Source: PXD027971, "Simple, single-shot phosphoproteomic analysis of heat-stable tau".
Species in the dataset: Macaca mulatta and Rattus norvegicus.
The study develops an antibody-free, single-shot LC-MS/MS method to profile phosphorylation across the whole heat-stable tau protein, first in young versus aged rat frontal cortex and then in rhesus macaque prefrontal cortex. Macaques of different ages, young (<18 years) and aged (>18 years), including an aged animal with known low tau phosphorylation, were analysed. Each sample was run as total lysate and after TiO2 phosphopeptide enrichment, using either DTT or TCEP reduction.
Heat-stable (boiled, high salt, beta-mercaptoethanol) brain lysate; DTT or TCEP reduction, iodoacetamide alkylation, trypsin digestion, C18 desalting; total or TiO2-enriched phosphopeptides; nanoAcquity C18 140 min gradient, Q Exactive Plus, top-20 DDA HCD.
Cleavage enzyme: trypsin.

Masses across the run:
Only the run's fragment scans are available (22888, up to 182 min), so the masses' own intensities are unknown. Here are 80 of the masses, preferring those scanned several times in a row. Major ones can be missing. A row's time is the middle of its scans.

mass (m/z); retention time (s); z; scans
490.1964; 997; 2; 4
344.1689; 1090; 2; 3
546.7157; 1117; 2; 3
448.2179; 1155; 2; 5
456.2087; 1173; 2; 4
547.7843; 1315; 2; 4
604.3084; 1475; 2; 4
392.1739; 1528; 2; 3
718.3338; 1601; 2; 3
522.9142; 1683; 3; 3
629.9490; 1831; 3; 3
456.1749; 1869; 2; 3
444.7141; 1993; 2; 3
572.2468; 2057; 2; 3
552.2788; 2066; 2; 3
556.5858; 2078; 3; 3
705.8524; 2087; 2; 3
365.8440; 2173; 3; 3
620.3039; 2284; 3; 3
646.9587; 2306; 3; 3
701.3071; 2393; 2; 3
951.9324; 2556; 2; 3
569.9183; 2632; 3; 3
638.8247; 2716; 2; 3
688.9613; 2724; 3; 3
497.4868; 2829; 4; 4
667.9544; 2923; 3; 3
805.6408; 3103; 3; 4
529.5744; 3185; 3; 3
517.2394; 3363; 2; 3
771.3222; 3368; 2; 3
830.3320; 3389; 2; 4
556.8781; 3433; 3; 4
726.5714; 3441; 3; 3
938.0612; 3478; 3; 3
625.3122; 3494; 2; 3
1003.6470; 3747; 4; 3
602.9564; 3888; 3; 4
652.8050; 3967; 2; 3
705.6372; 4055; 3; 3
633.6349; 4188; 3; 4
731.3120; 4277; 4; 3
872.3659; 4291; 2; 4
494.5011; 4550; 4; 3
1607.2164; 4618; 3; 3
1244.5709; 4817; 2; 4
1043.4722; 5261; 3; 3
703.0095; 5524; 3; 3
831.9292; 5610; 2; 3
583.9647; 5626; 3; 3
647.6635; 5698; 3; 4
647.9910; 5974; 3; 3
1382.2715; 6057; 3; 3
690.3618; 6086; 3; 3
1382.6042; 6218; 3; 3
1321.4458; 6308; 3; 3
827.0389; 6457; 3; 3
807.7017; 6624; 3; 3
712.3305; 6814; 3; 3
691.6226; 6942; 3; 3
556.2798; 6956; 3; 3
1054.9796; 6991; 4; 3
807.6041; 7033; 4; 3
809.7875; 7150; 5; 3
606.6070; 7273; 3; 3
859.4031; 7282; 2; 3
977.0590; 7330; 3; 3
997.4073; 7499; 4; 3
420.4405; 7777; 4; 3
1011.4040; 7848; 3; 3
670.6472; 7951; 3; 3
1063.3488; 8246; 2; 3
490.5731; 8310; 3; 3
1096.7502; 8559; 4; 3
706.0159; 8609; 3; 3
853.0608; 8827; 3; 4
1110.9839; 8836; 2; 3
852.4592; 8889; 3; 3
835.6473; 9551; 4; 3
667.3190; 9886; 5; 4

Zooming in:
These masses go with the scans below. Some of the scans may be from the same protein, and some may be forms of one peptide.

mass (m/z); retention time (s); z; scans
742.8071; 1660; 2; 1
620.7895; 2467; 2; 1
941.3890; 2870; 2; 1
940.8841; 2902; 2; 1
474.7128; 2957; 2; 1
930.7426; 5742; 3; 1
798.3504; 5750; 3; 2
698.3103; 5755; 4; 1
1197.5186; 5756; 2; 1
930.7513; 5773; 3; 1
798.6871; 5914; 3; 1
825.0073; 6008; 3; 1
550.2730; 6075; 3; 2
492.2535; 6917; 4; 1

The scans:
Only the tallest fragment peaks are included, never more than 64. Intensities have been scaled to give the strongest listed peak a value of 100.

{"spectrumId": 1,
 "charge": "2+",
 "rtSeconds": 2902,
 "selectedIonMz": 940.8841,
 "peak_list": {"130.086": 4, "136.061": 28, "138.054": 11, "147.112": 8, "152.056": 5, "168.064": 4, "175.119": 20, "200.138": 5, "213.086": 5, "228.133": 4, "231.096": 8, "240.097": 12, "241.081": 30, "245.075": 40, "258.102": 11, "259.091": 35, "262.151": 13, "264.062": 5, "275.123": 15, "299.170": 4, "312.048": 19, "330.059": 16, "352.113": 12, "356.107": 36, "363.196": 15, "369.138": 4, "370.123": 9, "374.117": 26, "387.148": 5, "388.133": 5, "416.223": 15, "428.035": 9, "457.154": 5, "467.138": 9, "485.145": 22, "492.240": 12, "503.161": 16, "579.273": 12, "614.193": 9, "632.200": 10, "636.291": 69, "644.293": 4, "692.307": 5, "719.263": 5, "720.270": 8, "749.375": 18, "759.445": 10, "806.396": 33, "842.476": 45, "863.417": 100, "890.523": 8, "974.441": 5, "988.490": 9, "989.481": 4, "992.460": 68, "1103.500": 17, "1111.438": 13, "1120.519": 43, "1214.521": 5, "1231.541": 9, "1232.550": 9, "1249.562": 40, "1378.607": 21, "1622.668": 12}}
ID: EEDEEEQEGGLGSETSR
Probability: 0.99
Other candidates: none close
Protein: Craniofacial development protein 1 (Cfdp1, Q75UQ2, Rattus norvegicus)
Ion assignments: y9 (863.417); y6 (636.291); y10 (992.460); y11 (1120.519); y12 (1249.562); int(ED) (245.075); b3-H2O (356.107); b2 (259.091); y8 (806.396); b2-H2O (241.081); b3 (374.117); b4-H2O (485.145); y13 (1378.607); y1 (175.119); y7 (749.375); y11-NH3 (1103.500); b4 (503.161); y3 (363.196); y2 (262.151); y4 (492.240); y5 (579.273); y15 (1622.668); b5 (632.200); int(EEE-H2O) (370.123); y12-NH3 (1232.550); b5-H2O (614.193); y12-H2O (1231.541); a2 (231.096); y10-H2O (974.441); int(EEE) (388.133); int(EEQ) (387.148); int(GGL) (228.133); int(EEQ-H2O) (369.138)

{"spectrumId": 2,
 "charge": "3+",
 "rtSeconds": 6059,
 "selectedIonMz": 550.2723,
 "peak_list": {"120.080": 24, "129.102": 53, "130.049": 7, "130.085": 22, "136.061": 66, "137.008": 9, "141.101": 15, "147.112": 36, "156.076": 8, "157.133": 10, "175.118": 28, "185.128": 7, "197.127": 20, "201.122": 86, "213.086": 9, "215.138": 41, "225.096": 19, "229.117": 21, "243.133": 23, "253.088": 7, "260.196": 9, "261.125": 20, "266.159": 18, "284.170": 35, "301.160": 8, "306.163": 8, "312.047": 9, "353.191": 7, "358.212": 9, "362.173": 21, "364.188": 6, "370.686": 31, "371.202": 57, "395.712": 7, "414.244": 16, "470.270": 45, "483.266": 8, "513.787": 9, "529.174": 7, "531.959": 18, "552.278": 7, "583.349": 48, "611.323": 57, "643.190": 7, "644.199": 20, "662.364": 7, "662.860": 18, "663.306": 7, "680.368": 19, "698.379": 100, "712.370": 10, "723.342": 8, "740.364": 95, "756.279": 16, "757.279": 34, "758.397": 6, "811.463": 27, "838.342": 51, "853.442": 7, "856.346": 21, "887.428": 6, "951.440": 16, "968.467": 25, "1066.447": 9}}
ID: SGRLS[+79.9663]QELDLVSHK
Probability: 0.99
Other candidates: none close
Protein: Nucleobindin-2 (Nucb2, Q9JI85, Rattus norvegicus)
Ion assignments: y6 (698.379); b7-H3PO4 (740.364); int(LD-CO) (201.122); y3 (371.202); b6-H3PO4 (611.323); y1-H2O (129.102); b7 (838.342); y5 (583.349); y4 (470.270); int(EL-CO) (215.138); y1 (147.112); y2 (284.170); b7-H3PO4^2 (370.686); y7 (811.463); b9-H3PO4 (968.467); int(EL) (243.133); y1-NH3 (130.085); int(LD) (229.117); int(SH) (225.096); y6-H2O (680.368); y2-H2O (266.159); b4 (414.244); b9 (1066.447); b5-H3PO4 (483.266); b3 (301.160); b6-H3PO4^2 (306.163); y3-H2O (353.191); b8-H3PO4 (853.442)

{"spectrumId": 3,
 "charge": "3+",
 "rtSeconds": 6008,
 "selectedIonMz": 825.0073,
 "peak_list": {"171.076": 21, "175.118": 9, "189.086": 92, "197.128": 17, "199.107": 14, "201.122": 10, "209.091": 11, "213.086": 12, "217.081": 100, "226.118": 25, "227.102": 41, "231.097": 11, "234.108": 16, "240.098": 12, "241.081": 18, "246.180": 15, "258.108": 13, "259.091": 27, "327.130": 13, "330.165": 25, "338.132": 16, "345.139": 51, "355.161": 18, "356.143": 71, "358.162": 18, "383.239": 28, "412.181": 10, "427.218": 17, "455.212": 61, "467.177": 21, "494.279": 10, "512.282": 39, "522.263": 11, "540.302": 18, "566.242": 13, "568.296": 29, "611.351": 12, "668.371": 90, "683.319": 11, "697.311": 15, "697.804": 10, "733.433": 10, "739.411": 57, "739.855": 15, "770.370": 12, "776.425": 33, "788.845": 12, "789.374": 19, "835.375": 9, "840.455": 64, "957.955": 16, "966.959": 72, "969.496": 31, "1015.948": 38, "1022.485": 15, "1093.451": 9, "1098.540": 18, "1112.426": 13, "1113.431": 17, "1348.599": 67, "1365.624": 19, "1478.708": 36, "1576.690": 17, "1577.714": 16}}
ID: SEQPEEVLS[+79.9663]S[+79.9663]EEETAGVEHVK
Probability: 0.99
Other candidates: none close
Protein: Receptor-type tyrosine-protein phosphatase N2 (Ptprn2, Q63475, Rattus norvegicus)
Ion assignments: b2 (217.081); a2 (189.086); y6 (668.371); int(PEE) (356.143); y8 (840.455); int(PEEV) (455.212); y7 (739.411); b3 (345.139); int(PE) (227.102); y4 (512.282); y18-H3PO4^2 (1015.948); y9 (969.496); int(PEEVL) (568.296); y3 (383.239); int(EE) (259.091); int(QP) (226.118); int(EQP) (355.161); y10 (1098.540); int(EE-H2O) (241.081); int(EEV) (358.162); y14-H3PO4 (1576.690); int(PEE-H2O) (338.132); y2 (246.180); int(PE-CO) (199.107); int(EQ) (258.108); b3-H2O (327.130); int(ET-H2O) (213.086); y5 (611.351); int(EQ-H2O) (240.098); y14-H3PO4^2 (788.845); int(PE-H2O) (209.091); int(ET) (231.097)

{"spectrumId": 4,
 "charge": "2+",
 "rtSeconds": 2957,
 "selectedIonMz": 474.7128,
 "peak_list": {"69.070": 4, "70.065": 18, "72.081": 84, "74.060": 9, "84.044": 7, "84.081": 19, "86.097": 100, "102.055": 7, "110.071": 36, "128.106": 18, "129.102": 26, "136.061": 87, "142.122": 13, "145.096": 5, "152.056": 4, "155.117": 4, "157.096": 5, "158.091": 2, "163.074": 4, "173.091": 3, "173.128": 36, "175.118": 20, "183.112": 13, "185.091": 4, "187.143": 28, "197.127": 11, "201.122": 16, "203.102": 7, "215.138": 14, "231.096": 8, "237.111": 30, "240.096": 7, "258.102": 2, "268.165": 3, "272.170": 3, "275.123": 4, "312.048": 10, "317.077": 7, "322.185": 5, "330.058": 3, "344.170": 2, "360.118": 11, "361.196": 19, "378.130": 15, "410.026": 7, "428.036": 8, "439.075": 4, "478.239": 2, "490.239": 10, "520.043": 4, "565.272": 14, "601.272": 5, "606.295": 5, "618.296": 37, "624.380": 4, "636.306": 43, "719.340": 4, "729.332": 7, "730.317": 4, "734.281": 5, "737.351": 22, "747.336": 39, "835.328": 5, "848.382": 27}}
ID: ITAS[+79.9663]SSFR
Probability: 0.65
Other candidates: ITASS[+79.9663]SFR (0.30); ITASSS[+79.9663]FR (0.05)
These differ only in where the modification sits.
Protein: Endophilin-A2 (Sh3gl1, O35964, Rattus norvegicus)
Ion assignments, assuming the first: L/I immonium (86.097); y6-H3PO4 (636.306); a2 (187.143); y7-H3PO4 (737.351); y1 (175.118); b2 (215.138); y5-H3PO4 (565.272); b2-H2O (197.127); T immonium (74.060); y2 (322.185); y7 (835.328); y6 (734.281); b3-H2O (268.165); y4-H2O (478.239); y1-NH3 (158.091)
Likely also present: VTEQEWR (2+), giving b2 (201.122); y2 (361.196); y3 (490.239); y4 (618.296); y5 (747.336); y6 (848.382)

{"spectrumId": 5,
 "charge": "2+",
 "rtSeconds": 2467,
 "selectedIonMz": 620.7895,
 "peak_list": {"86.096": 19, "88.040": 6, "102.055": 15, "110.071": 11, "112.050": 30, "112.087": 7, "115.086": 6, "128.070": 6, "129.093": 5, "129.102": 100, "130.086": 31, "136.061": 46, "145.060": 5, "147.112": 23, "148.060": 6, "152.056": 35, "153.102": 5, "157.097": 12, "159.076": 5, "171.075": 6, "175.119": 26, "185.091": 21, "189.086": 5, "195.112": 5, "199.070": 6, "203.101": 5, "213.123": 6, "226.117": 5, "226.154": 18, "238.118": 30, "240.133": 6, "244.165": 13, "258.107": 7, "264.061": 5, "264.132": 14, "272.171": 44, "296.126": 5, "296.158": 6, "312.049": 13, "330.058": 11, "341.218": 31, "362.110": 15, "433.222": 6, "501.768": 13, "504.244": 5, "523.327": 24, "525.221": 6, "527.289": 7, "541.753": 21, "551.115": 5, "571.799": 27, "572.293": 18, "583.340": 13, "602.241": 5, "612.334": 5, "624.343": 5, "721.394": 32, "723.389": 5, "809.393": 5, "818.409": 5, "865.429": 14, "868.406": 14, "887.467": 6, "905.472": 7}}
ID: SAPPS[+79.9663]PPPPGTR
Probability: 0.65
Other candidates: S[+79.9663]APPSPPPPGTR (0.25)
These differ only in where the modification sits.
Protein: G-protein-signaling modulator 3 (Gpsm3, Q6MG88, Rattus norvegicus)
Ion assignments, assuming the first: y7 (721.394); b3-H2O (238.118); p-H3PO4^2 (571.799); y1 (175.119); y10^2 (541.753); R-NH3 immonium (112.087); y5 (527.289); y9-H3PO4 (887.467); y6 (624.343); b2 (159.076)

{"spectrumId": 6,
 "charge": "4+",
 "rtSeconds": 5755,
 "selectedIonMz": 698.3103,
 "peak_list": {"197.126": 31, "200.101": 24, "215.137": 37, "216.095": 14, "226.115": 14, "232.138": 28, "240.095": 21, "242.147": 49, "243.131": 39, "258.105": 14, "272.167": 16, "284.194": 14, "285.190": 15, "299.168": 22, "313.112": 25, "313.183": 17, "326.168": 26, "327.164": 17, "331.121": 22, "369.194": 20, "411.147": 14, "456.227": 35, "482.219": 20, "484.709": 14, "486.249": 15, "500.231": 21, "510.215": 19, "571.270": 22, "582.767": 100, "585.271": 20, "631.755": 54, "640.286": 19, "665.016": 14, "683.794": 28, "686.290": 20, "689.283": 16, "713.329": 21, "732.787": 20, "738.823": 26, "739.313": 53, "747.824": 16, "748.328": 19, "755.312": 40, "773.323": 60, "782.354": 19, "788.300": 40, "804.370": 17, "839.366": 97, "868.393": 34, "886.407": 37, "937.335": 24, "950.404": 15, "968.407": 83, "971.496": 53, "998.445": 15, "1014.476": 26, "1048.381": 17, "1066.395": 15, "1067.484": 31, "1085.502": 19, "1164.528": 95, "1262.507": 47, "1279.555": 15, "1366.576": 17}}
ID: LEEQADSIAGAIQSDPVEGS[+79.9663]QESHGR
Probability: 0.99
Other candidates: none close
Protein: Receptor-type tyrosine-protein phosphatase N2 (Ptprn2, Q63475, Rattus norvegicus)
Ion assignments: y11-H3PO4^2 (582.767); y8-H3PO4 (839.366); y11-H3PO4 (1164.528); y9-H3PO4 (968.407); b7 (773.323); y11^2 (631.755); int(IQ) (242.147); y11 (1262.507); y14-NH3^2 (788.300); b7-H2O (755.312); b2 (243.131); b8 (886.407); a2 (215.137); y4 (456.227); b8-H2O (868.393); b11-H2O (1067.484); int(PV) (197.126); y13-H3PO4^2 (683.794); y2 (232.138); int(PVE) (326.168); b10 (1014.476); int(QSD-H2O) (313.112); y8 (937.335); int(QA) (200.101); int(QSD) (331.121); b5 (571.270); b4 (500.231); y6 (713.329); int(EQ-H2O) (240.095); y5 (585.271); y13^2 (732.787); y3 (369.194); b6 (686.290); b4-H2O (482.219); y14-H3PO4^2 M+1 (748.328); y7-H3PO4 (782.354); y12-H3PO4^2 (640.286); b11 (1085.502); int(AIQ) (313.183); y13-H3PO4 (1366.576); y9-H2O (1048.381); y15-H3PO4^2 (804.370); y14-H3PO4^2 (747.824); y12^2 (689.283); y12-H3PO4 (1279.555); y9 (1066.395); int(QS) (216.095); y9-H3PO4^2 (484.709); int(EQ) (258.105)

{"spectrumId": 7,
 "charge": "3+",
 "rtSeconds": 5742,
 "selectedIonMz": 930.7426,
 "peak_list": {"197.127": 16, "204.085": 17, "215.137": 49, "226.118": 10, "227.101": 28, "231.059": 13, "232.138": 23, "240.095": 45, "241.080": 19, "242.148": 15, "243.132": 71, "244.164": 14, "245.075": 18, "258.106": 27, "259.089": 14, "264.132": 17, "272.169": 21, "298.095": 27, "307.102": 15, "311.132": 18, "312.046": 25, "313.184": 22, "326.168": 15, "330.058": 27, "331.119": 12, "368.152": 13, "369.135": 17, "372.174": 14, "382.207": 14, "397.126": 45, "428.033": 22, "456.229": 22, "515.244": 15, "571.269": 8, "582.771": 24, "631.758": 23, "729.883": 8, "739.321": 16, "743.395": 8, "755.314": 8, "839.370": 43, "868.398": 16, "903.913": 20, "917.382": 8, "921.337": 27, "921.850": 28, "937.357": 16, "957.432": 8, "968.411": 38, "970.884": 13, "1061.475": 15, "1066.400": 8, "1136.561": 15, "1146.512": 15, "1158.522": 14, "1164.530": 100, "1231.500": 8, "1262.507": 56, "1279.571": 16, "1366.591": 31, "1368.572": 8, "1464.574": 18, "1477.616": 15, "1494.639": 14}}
The same neutral mass as scan 6, in a different charge state and at about the same time. The peaks in common include scan 6's b2, b5, y2, y4, y8, y9, y11 and y11^2.
ID: LEEQADSIAGAIQSDPVEGS[+79.9663]QESHGR
Probability: 0.90
Other candidates: LEEQADSIAGAIQSDPVEGSQES[+79.9663]HGR (0.05)
These differ only in where the modification sits.
Protein: Receptor-type tyrosine-protein phosphatase N2 (Ptprn2, Q63475, Rattus norvegicus)
Ion assignments, assuming the first: y11-H3PO4 (1164.530); b2 (243.132); y11 (1262.507); a2 (215.137); int(EQ-H2O) (240.095); y8-H3PO4 (839.370); y9-H3PO4 (968.411); y13-H3PO4 (1366.591); int(EQ) (258.106); y11-H3PO4^2 (582.771); y11^2 (631.758); y2 (232.138); y4 (456.229); int(AIQ) (313.184); y18-H3PO4^2 (903.913); int(EE-H2O) (241.080); y13 (1464.574); y8 (937.357); b8-H2O (868.398); y12-H3PO4 (1279.571); int(PV) (197.127); int(PVE) (326.168); y21-H3PO4^2 (1061.475); int(IQ) (242.148); int(EE) (259.089); y14-H3PO4 (1494.639); b3 (372.174); y9 (1066.400); b7-H2O (755.314); y17^2 (917.382); b5 (571.269); b9 (957.432)

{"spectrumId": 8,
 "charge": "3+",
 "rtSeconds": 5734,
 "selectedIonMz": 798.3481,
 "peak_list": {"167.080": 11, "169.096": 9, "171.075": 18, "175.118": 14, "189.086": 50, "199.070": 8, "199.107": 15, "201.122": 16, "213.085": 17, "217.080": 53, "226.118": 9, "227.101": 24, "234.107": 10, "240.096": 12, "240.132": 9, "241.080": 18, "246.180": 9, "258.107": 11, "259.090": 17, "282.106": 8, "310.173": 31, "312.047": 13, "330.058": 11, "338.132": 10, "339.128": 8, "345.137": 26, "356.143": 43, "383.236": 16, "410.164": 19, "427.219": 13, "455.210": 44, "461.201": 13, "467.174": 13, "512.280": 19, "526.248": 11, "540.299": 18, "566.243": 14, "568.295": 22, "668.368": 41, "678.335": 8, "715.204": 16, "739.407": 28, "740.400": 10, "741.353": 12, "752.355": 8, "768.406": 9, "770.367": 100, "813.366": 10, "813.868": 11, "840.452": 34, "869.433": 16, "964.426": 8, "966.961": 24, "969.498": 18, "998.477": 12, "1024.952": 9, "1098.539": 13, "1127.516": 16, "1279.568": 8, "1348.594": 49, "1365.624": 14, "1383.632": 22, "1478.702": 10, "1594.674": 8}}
Relative to scan 3, the neutral mass is about 79.98 Da lighter. The peaks in common include that scan's y2, y3, y4, y6, y7, y8, y9 and y10.
ID: SEQPEEVLSS[+79.9663]EEETAGVEHVK
Probability: 0.50
Other candidates: SEQPEEVLS[+79.9663]SEEETAGVEHVK (0.45)
These differ only in where the modification sits.
Protein: Receptor-type tyrosine-protein phosphatase N2 (Ptprn2, Q63475, Rattus norvegicus)
Ion assignments, assuming the first: b2 (217.080); a2 (189.086); int(PEEV) (455.210); int(PEE) (356.143); y6 (668.368); y8 (840.452); y7 (739.407); b3 (345.137); int(PEEVL) (568.295); y13-H3PO4 (1383.632); y4 (512.280); y9 (969.498); y3 (383.236); y10 (1098.539); int(PEE-H2O) (338.132); y18^2 (1024.952); y2 (246.180); y14 (1594.674); b2-H2O (199.070)

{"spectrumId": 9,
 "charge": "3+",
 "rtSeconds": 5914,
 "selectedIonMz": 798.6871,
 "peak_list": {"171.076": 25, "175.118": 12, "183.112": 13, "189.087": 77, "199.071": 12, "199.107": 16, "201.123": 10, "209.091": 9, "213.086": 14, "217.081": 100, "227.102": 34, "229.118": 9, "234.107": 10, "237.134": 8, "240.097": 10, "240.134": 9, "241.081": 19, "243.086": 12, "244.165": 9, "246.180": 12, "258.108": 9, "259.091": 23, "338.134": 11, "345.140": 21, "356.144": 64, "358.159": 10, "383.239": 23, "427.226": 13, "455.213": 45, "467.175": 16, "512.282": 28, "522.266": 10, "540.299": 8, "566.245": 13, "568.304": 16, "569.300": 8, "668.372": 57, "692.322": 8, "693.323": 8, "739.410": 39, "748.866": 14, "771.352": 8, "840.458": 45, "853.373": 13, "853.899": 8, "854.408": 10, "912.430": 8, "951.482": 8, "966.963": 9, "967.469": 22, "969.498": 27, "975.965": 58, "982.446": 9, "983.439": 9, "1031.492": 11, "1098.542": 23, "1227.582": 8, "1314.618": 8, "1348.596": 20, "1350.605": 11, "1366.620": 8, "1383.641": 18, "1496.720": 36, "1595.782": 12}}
ID: SEQPEEVLS[+79.9663]SEEETAGVEHVK at M+1
Probability: 0.85
Other candidates: SEQPEEVLSS[+79.9663]EEETAGVEHVK at M+1 (0.10)
These differ only in where the modification sits.
Protein: Receptor-type tyrosine-protein phosphatase N2 (Ptprn2, Q63475, Rattus norvegicus)
Ion assignments, assuming the first: b2 (217.081); a2 (189.087); int(PEE) (356.144); y18-H3PO4^2 (975.965); y6 (668.372); int(PEEV) (455.213); y8 (840.458); y7 (739.410); y14-H3PO4 (1496.720); int(PE) (227.102); y4 (512.282); y9 (969.498); int(EE) (259.091); y3 (383.239); y10 (1098.542); b3 (345.140); int(EE-H2O) (241.081); y13-H3PO4 (1383.641); int(PE-CO) (199.107); y14-H3PO4^2 (748.866); y15-H3PO4 (1595.782); b2-H2O (199.071); y2 (246.180); int(PEE-H2O) (338.134); int(EEV) (358.159); int(EV-CO) (201.123); int(EQ-H2O) (240.097); int(EQ) (258.108); int(EV) (229.118); int(PE-H2O) (209.091); b8 (912.430); y12 (1314.618); y9-H2O (951.482); int(HV) (237.134); y13-H3PO4^2 (692.322); y11 (1227.582)

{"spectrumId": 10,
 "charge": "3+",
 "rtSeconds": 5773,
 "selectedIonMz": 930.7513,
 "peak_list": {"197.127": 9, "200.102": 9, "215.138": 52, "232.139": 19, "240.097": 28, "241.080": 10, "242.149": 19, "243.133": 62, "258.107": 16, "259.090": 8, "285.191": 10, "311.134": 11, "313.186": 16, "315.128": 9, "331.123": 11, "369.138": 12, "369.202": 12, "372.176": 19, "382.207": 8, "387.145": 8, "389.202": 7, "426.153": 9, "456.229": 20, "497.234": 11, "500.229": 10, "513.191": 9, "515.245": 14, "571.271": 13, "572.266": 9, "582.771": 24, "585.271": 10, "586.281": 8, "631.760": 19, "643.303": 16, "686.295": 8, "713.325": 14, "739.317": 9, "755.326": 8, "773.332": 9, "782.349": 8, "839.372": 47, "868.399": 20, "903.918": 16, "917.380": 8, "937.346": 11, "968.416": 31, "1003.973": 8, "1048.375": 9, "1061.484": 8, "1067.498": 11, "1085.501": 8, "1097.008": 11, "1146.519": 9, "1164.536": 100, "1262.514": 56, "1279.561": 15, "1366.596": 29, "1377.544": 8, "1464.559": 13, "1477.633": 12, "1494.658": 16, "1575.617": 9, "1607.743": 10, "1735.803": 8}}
Same neutral mass as scan 6, at another charge and at about the same time. Shared peaks include that scan's y2, y3, y4, y5, y6, y8, y11 and y11^2.
ID: LEEQADSIAGAIQSDPVEGS[+79.9663]QESHGR
Probability: 0.90
Other candidates: none close
Protein: Receptor-type tyrosine-protein phosphatase N2 (Ptprn2, Q63475, Rattus norvegicus)
Ion assignments: y11-H3PO4 (1164.536); b2 (243.133); y11 (1262.514); a2 (215.138); y8-H3PO4 (839.372); y9-H3PO4 (968.416); y13-H3PO4 (1366.596); int(EQ-H2O) (240.097); y11-H3PO4^2 (582.771); b8-H2O (868.399); y4 (456.229); b3 (372.176); y11^2 (631.760); int(IQ) (242.149); y2 (232.139); y18-H3PO4^2 (903.918); int(EQ) (258.107); y14-H3PO4 (1494.658); int(AIQ) (313.186); y12-H3PO4 (1279.561); y6 (713.325); y13 (1464.559); b5 (571.271); y3 (369.202); y8 (937.346); int(QSD) (331.123); b11-H2O (1067.498); y22-H3PO4^2 (1097.008); y5 (585.271); int(EE-H2O) (241.080); b4 (500.229); b16-H2O (1607.743); y14-NH3 (1575.617); y9-H2O (1048.375); int(QA) (200.102); int(PV) (197.127); b7 (773.332); int(QAD) (315.128); y20-H3PO4^2 (1003.973); y12 (1377.544); y17-H3PO4 (1735.803); y7-H3PO4 (782.349); b11 (1085.501); y17^2 (917.380); b7-H2O (755.326); b6 (686.295); int(EE) (259.090); y21-H3PO4^2 (1061.484)

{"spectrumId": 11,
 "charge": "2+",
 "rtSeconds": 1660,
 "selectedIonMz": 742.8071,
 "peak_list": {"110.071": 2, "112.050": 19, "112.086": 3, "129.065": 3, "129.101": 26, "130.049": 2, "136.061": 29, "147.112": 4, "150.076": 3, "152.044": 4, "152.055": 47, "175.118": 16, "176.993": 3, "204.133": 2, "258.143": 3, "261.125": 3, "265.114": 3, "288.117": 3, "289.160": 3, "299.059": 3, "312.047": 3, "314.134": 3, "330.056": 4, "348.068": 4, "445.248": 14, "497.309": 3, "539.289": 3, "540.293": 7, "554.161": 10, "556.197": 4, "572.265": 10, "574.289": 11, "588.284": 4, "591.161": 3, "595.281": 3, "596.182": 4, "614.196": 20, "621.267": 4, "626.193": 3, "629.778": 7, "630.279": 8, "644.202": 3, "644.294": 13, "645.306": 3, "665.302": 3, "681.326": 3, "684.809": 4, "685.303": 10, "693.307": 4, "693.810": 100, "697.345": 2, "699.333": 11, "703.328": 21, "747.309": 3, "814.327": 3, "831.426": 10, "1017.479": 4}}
ID: GADS[+79.9663]GGEKEEGVNR
Probability: 0.99
Other candidates: none close
Protein: Similar to RIKEN cDNA 2610029G23 (Predicted), isoform CRA_a (Pbdc1, A6IV25, Rattus norvegicus)
Ion assignments: p-H3PO4^2 (693.810); y6 (703.328); y1 (175.118); y4 (445.248); y5 (574.289); y7 (831.426); y11-H3PO4^2 (572.265); y12-H3PO4^2 M+1 (630.279); y12-H3PO4^2 (629.778); b7-H3PO4 (556.197); y9 (1017.479); b2 (129.065); R-NH3 immonium (112.086); y2 (289.160); int(EK) (258.143); y13-H3PO4^2 (665.302)

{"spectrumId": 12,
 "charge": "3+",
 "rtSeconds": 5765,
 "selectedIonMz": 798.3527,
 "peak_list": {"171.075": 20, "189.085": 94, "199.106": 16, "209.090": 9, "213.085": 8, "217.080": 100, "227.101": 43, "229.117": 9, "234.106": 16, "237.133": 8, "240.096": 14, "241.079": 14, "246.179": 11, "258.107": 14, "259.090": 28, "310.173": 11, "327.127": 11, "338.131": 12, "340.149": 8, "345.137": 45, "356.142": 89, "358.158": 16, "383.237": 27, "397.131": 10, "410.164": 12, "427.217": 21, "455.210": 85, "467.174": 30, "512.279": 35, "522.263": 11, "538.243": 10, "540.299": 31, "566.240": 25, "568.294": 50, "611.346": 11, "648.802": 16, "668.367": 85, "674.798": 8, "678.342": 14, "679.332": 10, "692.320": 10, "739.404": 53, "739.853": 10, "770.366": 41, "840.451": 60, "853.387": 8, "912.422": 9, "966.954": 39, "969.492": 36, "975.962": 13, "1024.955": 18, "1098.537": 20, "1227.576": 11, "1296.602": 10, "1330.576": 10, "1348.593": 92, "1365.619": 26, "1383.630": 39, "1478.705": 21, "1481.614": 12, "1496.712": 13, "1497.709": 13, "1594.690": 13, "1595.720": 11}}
Relative to scan 3, the neutral mass is about 79.96 Da lighter. Shared peaks include that scan's y3, y4, y5, y6, y7, y8, y9 and y10.
ID: SEQPEEVLSS[+79.9663]EEETAGVEHVK
Probability: 0.98
Other candidates: none close
Protein: Receptor-type tyrosine-protein phosphatase N2 (Ptprn2, Q63475, Rattus norvegicus)
Ion assignments: b2 (217.080); a2 (189.085); int(PEE) (356.142); y6 (668.367); int(PEEV) (455.210); y8 (840.451); y7 (739.404); int(PEEVL) (568.294); b3 (345.137); int(PE) (227.101); y13-H3PO4 (1383.630); y9 (969.492); y4 (512.279); int(EE) (259.090); y3 (383.237); y10 (1098.537); y18^2 (1024.955); y12-H3PO4^2 (648.802); int(EEV) (358.158); int(PE-CO) (199.106); int(EQ-H2O) (240.096); int(EE-H2O) (241.079); int(EQ) (258.107); y18-H3PO4^2 (975.962); y14-H3PO4 M+1 (1497.709); y14-H3PO4 (1496.712); y14 (1594.690); int(PEE-H2O) (338.131); y13 (1481.614); y5 (611.346); y11 (1227.576); y2 (246.179); b3-H2O (327.127); y12-H3PO4 (1296.602); y13-H3PO4^2 (692.320); int(EV) (229.117); int(PE-H2O) (209.090); b8 (912.422); int(HV) (237.133); int(EEV-H2O) (340.149)

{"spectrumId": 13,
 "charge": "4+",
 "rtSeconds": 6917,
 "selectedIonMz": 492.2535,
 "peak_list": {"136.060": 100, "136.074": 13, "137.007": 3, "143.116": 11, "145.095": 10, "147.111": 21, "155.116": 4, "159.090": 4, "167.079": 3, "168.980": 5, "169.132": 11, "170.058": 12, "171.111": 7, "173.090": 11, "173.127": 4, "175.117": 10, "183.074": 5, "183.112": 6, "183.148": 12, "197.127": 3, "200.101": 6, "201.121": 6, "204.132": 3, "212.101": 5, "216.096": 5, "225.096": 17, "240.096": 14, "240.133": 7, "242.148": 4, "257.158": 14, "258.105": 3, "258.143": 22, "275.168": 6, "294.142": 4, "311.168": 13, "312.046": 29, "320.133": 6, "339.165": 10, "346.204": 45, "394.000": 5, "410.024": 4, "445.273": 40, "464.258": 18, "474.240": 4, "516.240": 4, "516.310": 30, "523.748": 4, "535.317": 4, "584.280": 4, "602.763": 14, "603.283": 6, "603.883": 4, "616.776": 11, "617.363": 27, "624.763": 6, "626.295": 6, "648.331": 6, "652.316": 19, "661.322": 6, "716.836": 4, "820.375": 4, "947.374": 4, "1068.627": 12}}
ID: no peptide assigned

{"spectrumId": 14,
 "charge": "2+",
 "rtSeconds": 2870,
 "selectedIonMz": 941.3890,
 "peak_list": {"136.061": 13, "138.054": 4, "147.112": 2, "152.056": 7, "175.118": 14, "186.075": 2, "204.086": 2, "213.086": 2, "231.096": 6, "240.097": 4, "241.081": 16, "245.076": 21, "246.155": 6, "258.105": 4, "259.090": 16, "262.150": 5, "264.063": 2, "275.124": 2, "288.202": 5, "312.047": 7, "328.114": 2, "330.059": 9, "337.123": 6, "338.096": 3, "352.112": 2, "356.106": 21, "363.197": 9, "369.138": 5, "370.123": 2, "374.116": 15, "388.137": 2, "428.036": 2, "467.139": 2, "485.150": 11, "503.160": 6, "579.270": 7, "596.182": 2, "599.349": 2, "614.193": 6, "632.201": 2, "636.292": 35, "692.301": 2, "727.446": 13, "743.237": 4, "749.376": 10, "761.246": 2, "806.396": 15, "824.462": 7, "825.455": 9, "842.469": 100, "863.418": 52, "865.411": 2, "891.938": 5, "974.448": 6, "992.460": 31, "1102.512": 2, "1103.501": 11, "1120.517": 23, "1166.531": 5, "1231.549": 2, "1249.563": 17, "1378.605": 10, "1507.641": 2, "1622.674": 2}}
ID: EEDEEEQEGGLGSETSR at M+1
Probability: 0.99
Other candidates: none close
Protein: Craniofacial development protein 1 (Cfdp1, Q75UQ2, Rattus norvegicus)
Ion assignments: y9 (863.418); y6 (636.292); y10 (992.460); y11 (1120.517); int(ED) (245.076); b3-H2O (356.106); y12 (1249.563); b2-H2O (241.081); b2 (259.090); b3 (374.116); y8 (806.396); y1 (175.118); b4-H2O (485.150); y11-NH3 (1103.501); y7 (749.376); y13 (1378.605); y3 (363.197); y5 (579.270); y10-H2O (974.448); a2 (231.096); b4 (503.160); b5-H2O (614.193); y2 (262.150); int(EQ) (258.105); int(EQ-H2O) (240.097); b6-H2O (743.237); y12-H2O (1231.549); y15 (1622.674); b6 (761.246); y11-H2O (1102.512); y14 (1507.641); b5 (632.201)

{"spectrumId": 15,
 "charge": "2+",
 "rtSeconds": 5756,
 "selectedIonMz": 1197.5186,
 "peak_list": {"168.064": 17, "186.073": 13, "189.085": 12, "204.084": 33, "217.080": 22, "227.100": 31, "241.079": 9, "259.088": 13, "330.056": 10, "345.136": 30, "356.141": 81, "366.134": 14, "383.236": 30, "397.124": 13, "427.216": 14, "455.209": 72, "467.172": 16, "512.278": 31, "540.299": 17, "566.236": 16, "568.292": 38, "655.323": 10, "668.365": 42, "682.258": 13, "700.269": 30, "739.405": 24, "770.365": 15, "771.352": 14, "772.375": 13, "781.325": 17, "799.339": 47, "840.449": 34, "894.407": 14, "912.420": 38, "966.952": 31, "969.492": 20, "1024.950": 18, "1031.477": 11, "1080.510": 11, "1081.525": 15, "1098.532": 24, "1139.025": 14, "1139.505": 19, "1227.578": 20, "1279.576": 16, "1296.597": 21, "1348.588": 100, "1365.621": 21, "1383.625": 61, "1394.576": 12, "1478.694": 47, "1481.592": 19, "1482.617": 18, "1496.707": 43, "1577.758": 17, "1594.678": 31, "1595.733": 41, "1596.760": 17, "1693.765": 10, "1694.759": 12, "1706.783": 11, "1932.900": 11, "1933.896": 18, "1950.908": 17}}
ID: SEQPEEVLSS[+79.9663]EEETAGVEHVK at M+1
Probability: 0.99
Other candidates: none close
Protein: Receptor-type tyrosine-protein phosphatase N2 (Ptprn2, Q63475, Rattus norvegicus)
Ion assignments: int(PEE) (356.141); int(PEEV) (455.209); y13-H3PO4 (1383.625); b7 (799.339); y14-H3PO4 (1496.707); y6 (668.365); b8 (912.420); int(PEEVL) (568.292); y8 (840.449); y14 (1594.678); y4 (512.278); int(PE) (227.100); y3 (383.236); b3 (345.136); b6 (700.269); y7 (739.405); y10 (1098.532); b2 (217.080); y12-H3PO4 (1296.597); y9 (969.492); y11 (1227.578); y13 (1481.592); y18^2 (1024.950); b7-H2O (781.325); y18-H3PO4 (1950.908); b8-H2O (894.407); int(EE) (259.088); b6-H2O (682.258); y15 M+1 (1694.759); a2 (189.085); y12 (1394.576); y10-H2O (1080.510); y15 (1693.765); int(PEEVLS) (655.323); int(EE-H2O) (241.079)

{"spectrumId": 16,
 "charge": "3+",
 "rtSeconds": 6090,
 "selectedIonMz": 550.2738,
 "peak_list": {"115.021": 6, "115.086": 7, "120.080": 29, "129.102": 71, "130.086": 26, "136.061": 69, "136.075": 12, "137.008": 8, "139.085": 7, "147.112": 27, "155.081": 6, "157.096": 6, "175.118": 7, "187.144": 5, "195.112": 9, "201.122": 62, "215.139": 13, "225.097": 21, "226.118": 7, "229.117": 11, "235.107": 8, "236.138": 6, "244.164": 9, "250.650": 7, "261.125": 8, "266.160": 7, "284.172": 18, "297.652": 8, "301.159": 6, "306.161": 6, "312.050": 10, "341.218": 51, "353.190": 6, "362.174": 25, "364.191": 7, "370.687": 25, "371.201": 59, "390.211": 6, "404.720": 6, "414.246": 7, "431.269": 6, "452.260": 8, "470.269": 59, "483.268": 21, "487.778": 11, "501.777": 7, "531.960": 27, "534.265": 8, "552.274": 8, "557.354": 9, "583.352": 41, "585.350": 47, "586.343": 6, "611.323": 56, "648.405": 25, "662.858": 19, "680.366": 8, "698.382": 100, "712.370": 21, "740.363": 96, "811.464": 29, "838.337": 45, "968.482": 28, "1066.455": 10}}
Same precursor as scan 2. Shared peaks include scan 2's b9, y1, y2, y3, y4, y5, y6 and y7.
ID: SGRLS[+79.9663]QELDLVSHK
Probability: 0.98
Other candidates: none close
Protein: Nucleobindin-2 (Nucb2, Q9JI85, Rattus norvegicus)
Ion assignments: y6 (698.382); b7-H3PO4 (740.363); y1-H2O (129.102); int(LD-CO) (201.122); y4 (470.269); y3 (371.201); b6-H3PO4 (611.323); b7 (838.337); y5 (583.352); y7 (811.464); b9-H3PO4 (968.482); y1 (147.112); y1-NH3 (130.086); b7-H3PO4^2 (370.687); b5-H3PO4 (483.268); int(SH) (225.097); y2 (284.172); int(LD) (229.117); b9 (1066.455); y6-H2O (680.366); y4-H2O (452.260); y2-H2O (266.160); b4 (414.246); y3-H2O (353.190); b6-H3PO4^2 (306.161); b3 (301.159)

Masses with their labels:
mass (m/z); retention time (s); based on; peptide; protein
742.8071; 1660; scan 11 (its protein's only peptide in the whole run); GADS[+79.9663]GGEKEEGVNR; Pbdc1 (rests on one peptide)
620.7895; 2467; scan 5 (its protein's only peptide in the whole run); SAPPS[+79.9663]PPPPGTR (site uncertain); Gpsm3 (rests on one peptide)
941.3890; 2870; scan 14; EEDEEEQEGGLGSETSR at M+1; Cfdp1
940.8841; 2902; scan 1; EEDEEEQEGGLGSETSR; Cfdp1
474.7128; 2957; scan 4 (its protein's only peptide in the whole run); ITAS[+79.9663]SSFR (site uncertain); Sh3gl1 (rests on one peptide)
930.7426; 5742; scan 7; LEEQADSIAGAIQSDPVEGS[+79.9663]QESHGR (site uncertain); Ptprn2
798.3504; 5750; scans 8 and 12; SEQPEEVLSS[+79.9663]EEETAGVEHVK; Ptprn2
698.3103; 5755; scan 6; LEEQADSIAGAIQSDPVEGS[+79.9663]QESHGR; Ptprn2
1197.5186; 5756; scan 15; SEQPEEVLSS[+79.9663]EEETAGVEHVK at M+1; Ptprn2
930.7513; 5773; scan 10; LEEQADSIAGAIQSDPVEGS[+79.9663]QESHGR; Ptprn2
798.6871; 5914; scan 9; SEQPEEVLS[+79.9663]SEEETAGVEHVK at M+1 (site uncertain); Ptprn2
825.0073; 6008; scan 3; SEQPEEVLS[+79.9663]S[+79.9663]EEETAGVEHVK; Ptprn2
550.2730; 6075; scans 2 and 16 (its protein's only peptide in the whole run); SGRLS[+79.9663]QELDLVSHK; Nucb2 (rests on one peptide)
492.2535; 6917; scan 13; unknown; -

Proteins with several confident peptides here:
- Scans 3, 6, 7, 8, 9, 10, 12 and 15: 2 peptides of Receptor-type tyrosine-protein phosphatase N2 (Ptprn2, Q63475, Rattus norvegicus). These scans cover residues 321-346 and 416-436 of its 1004 residues.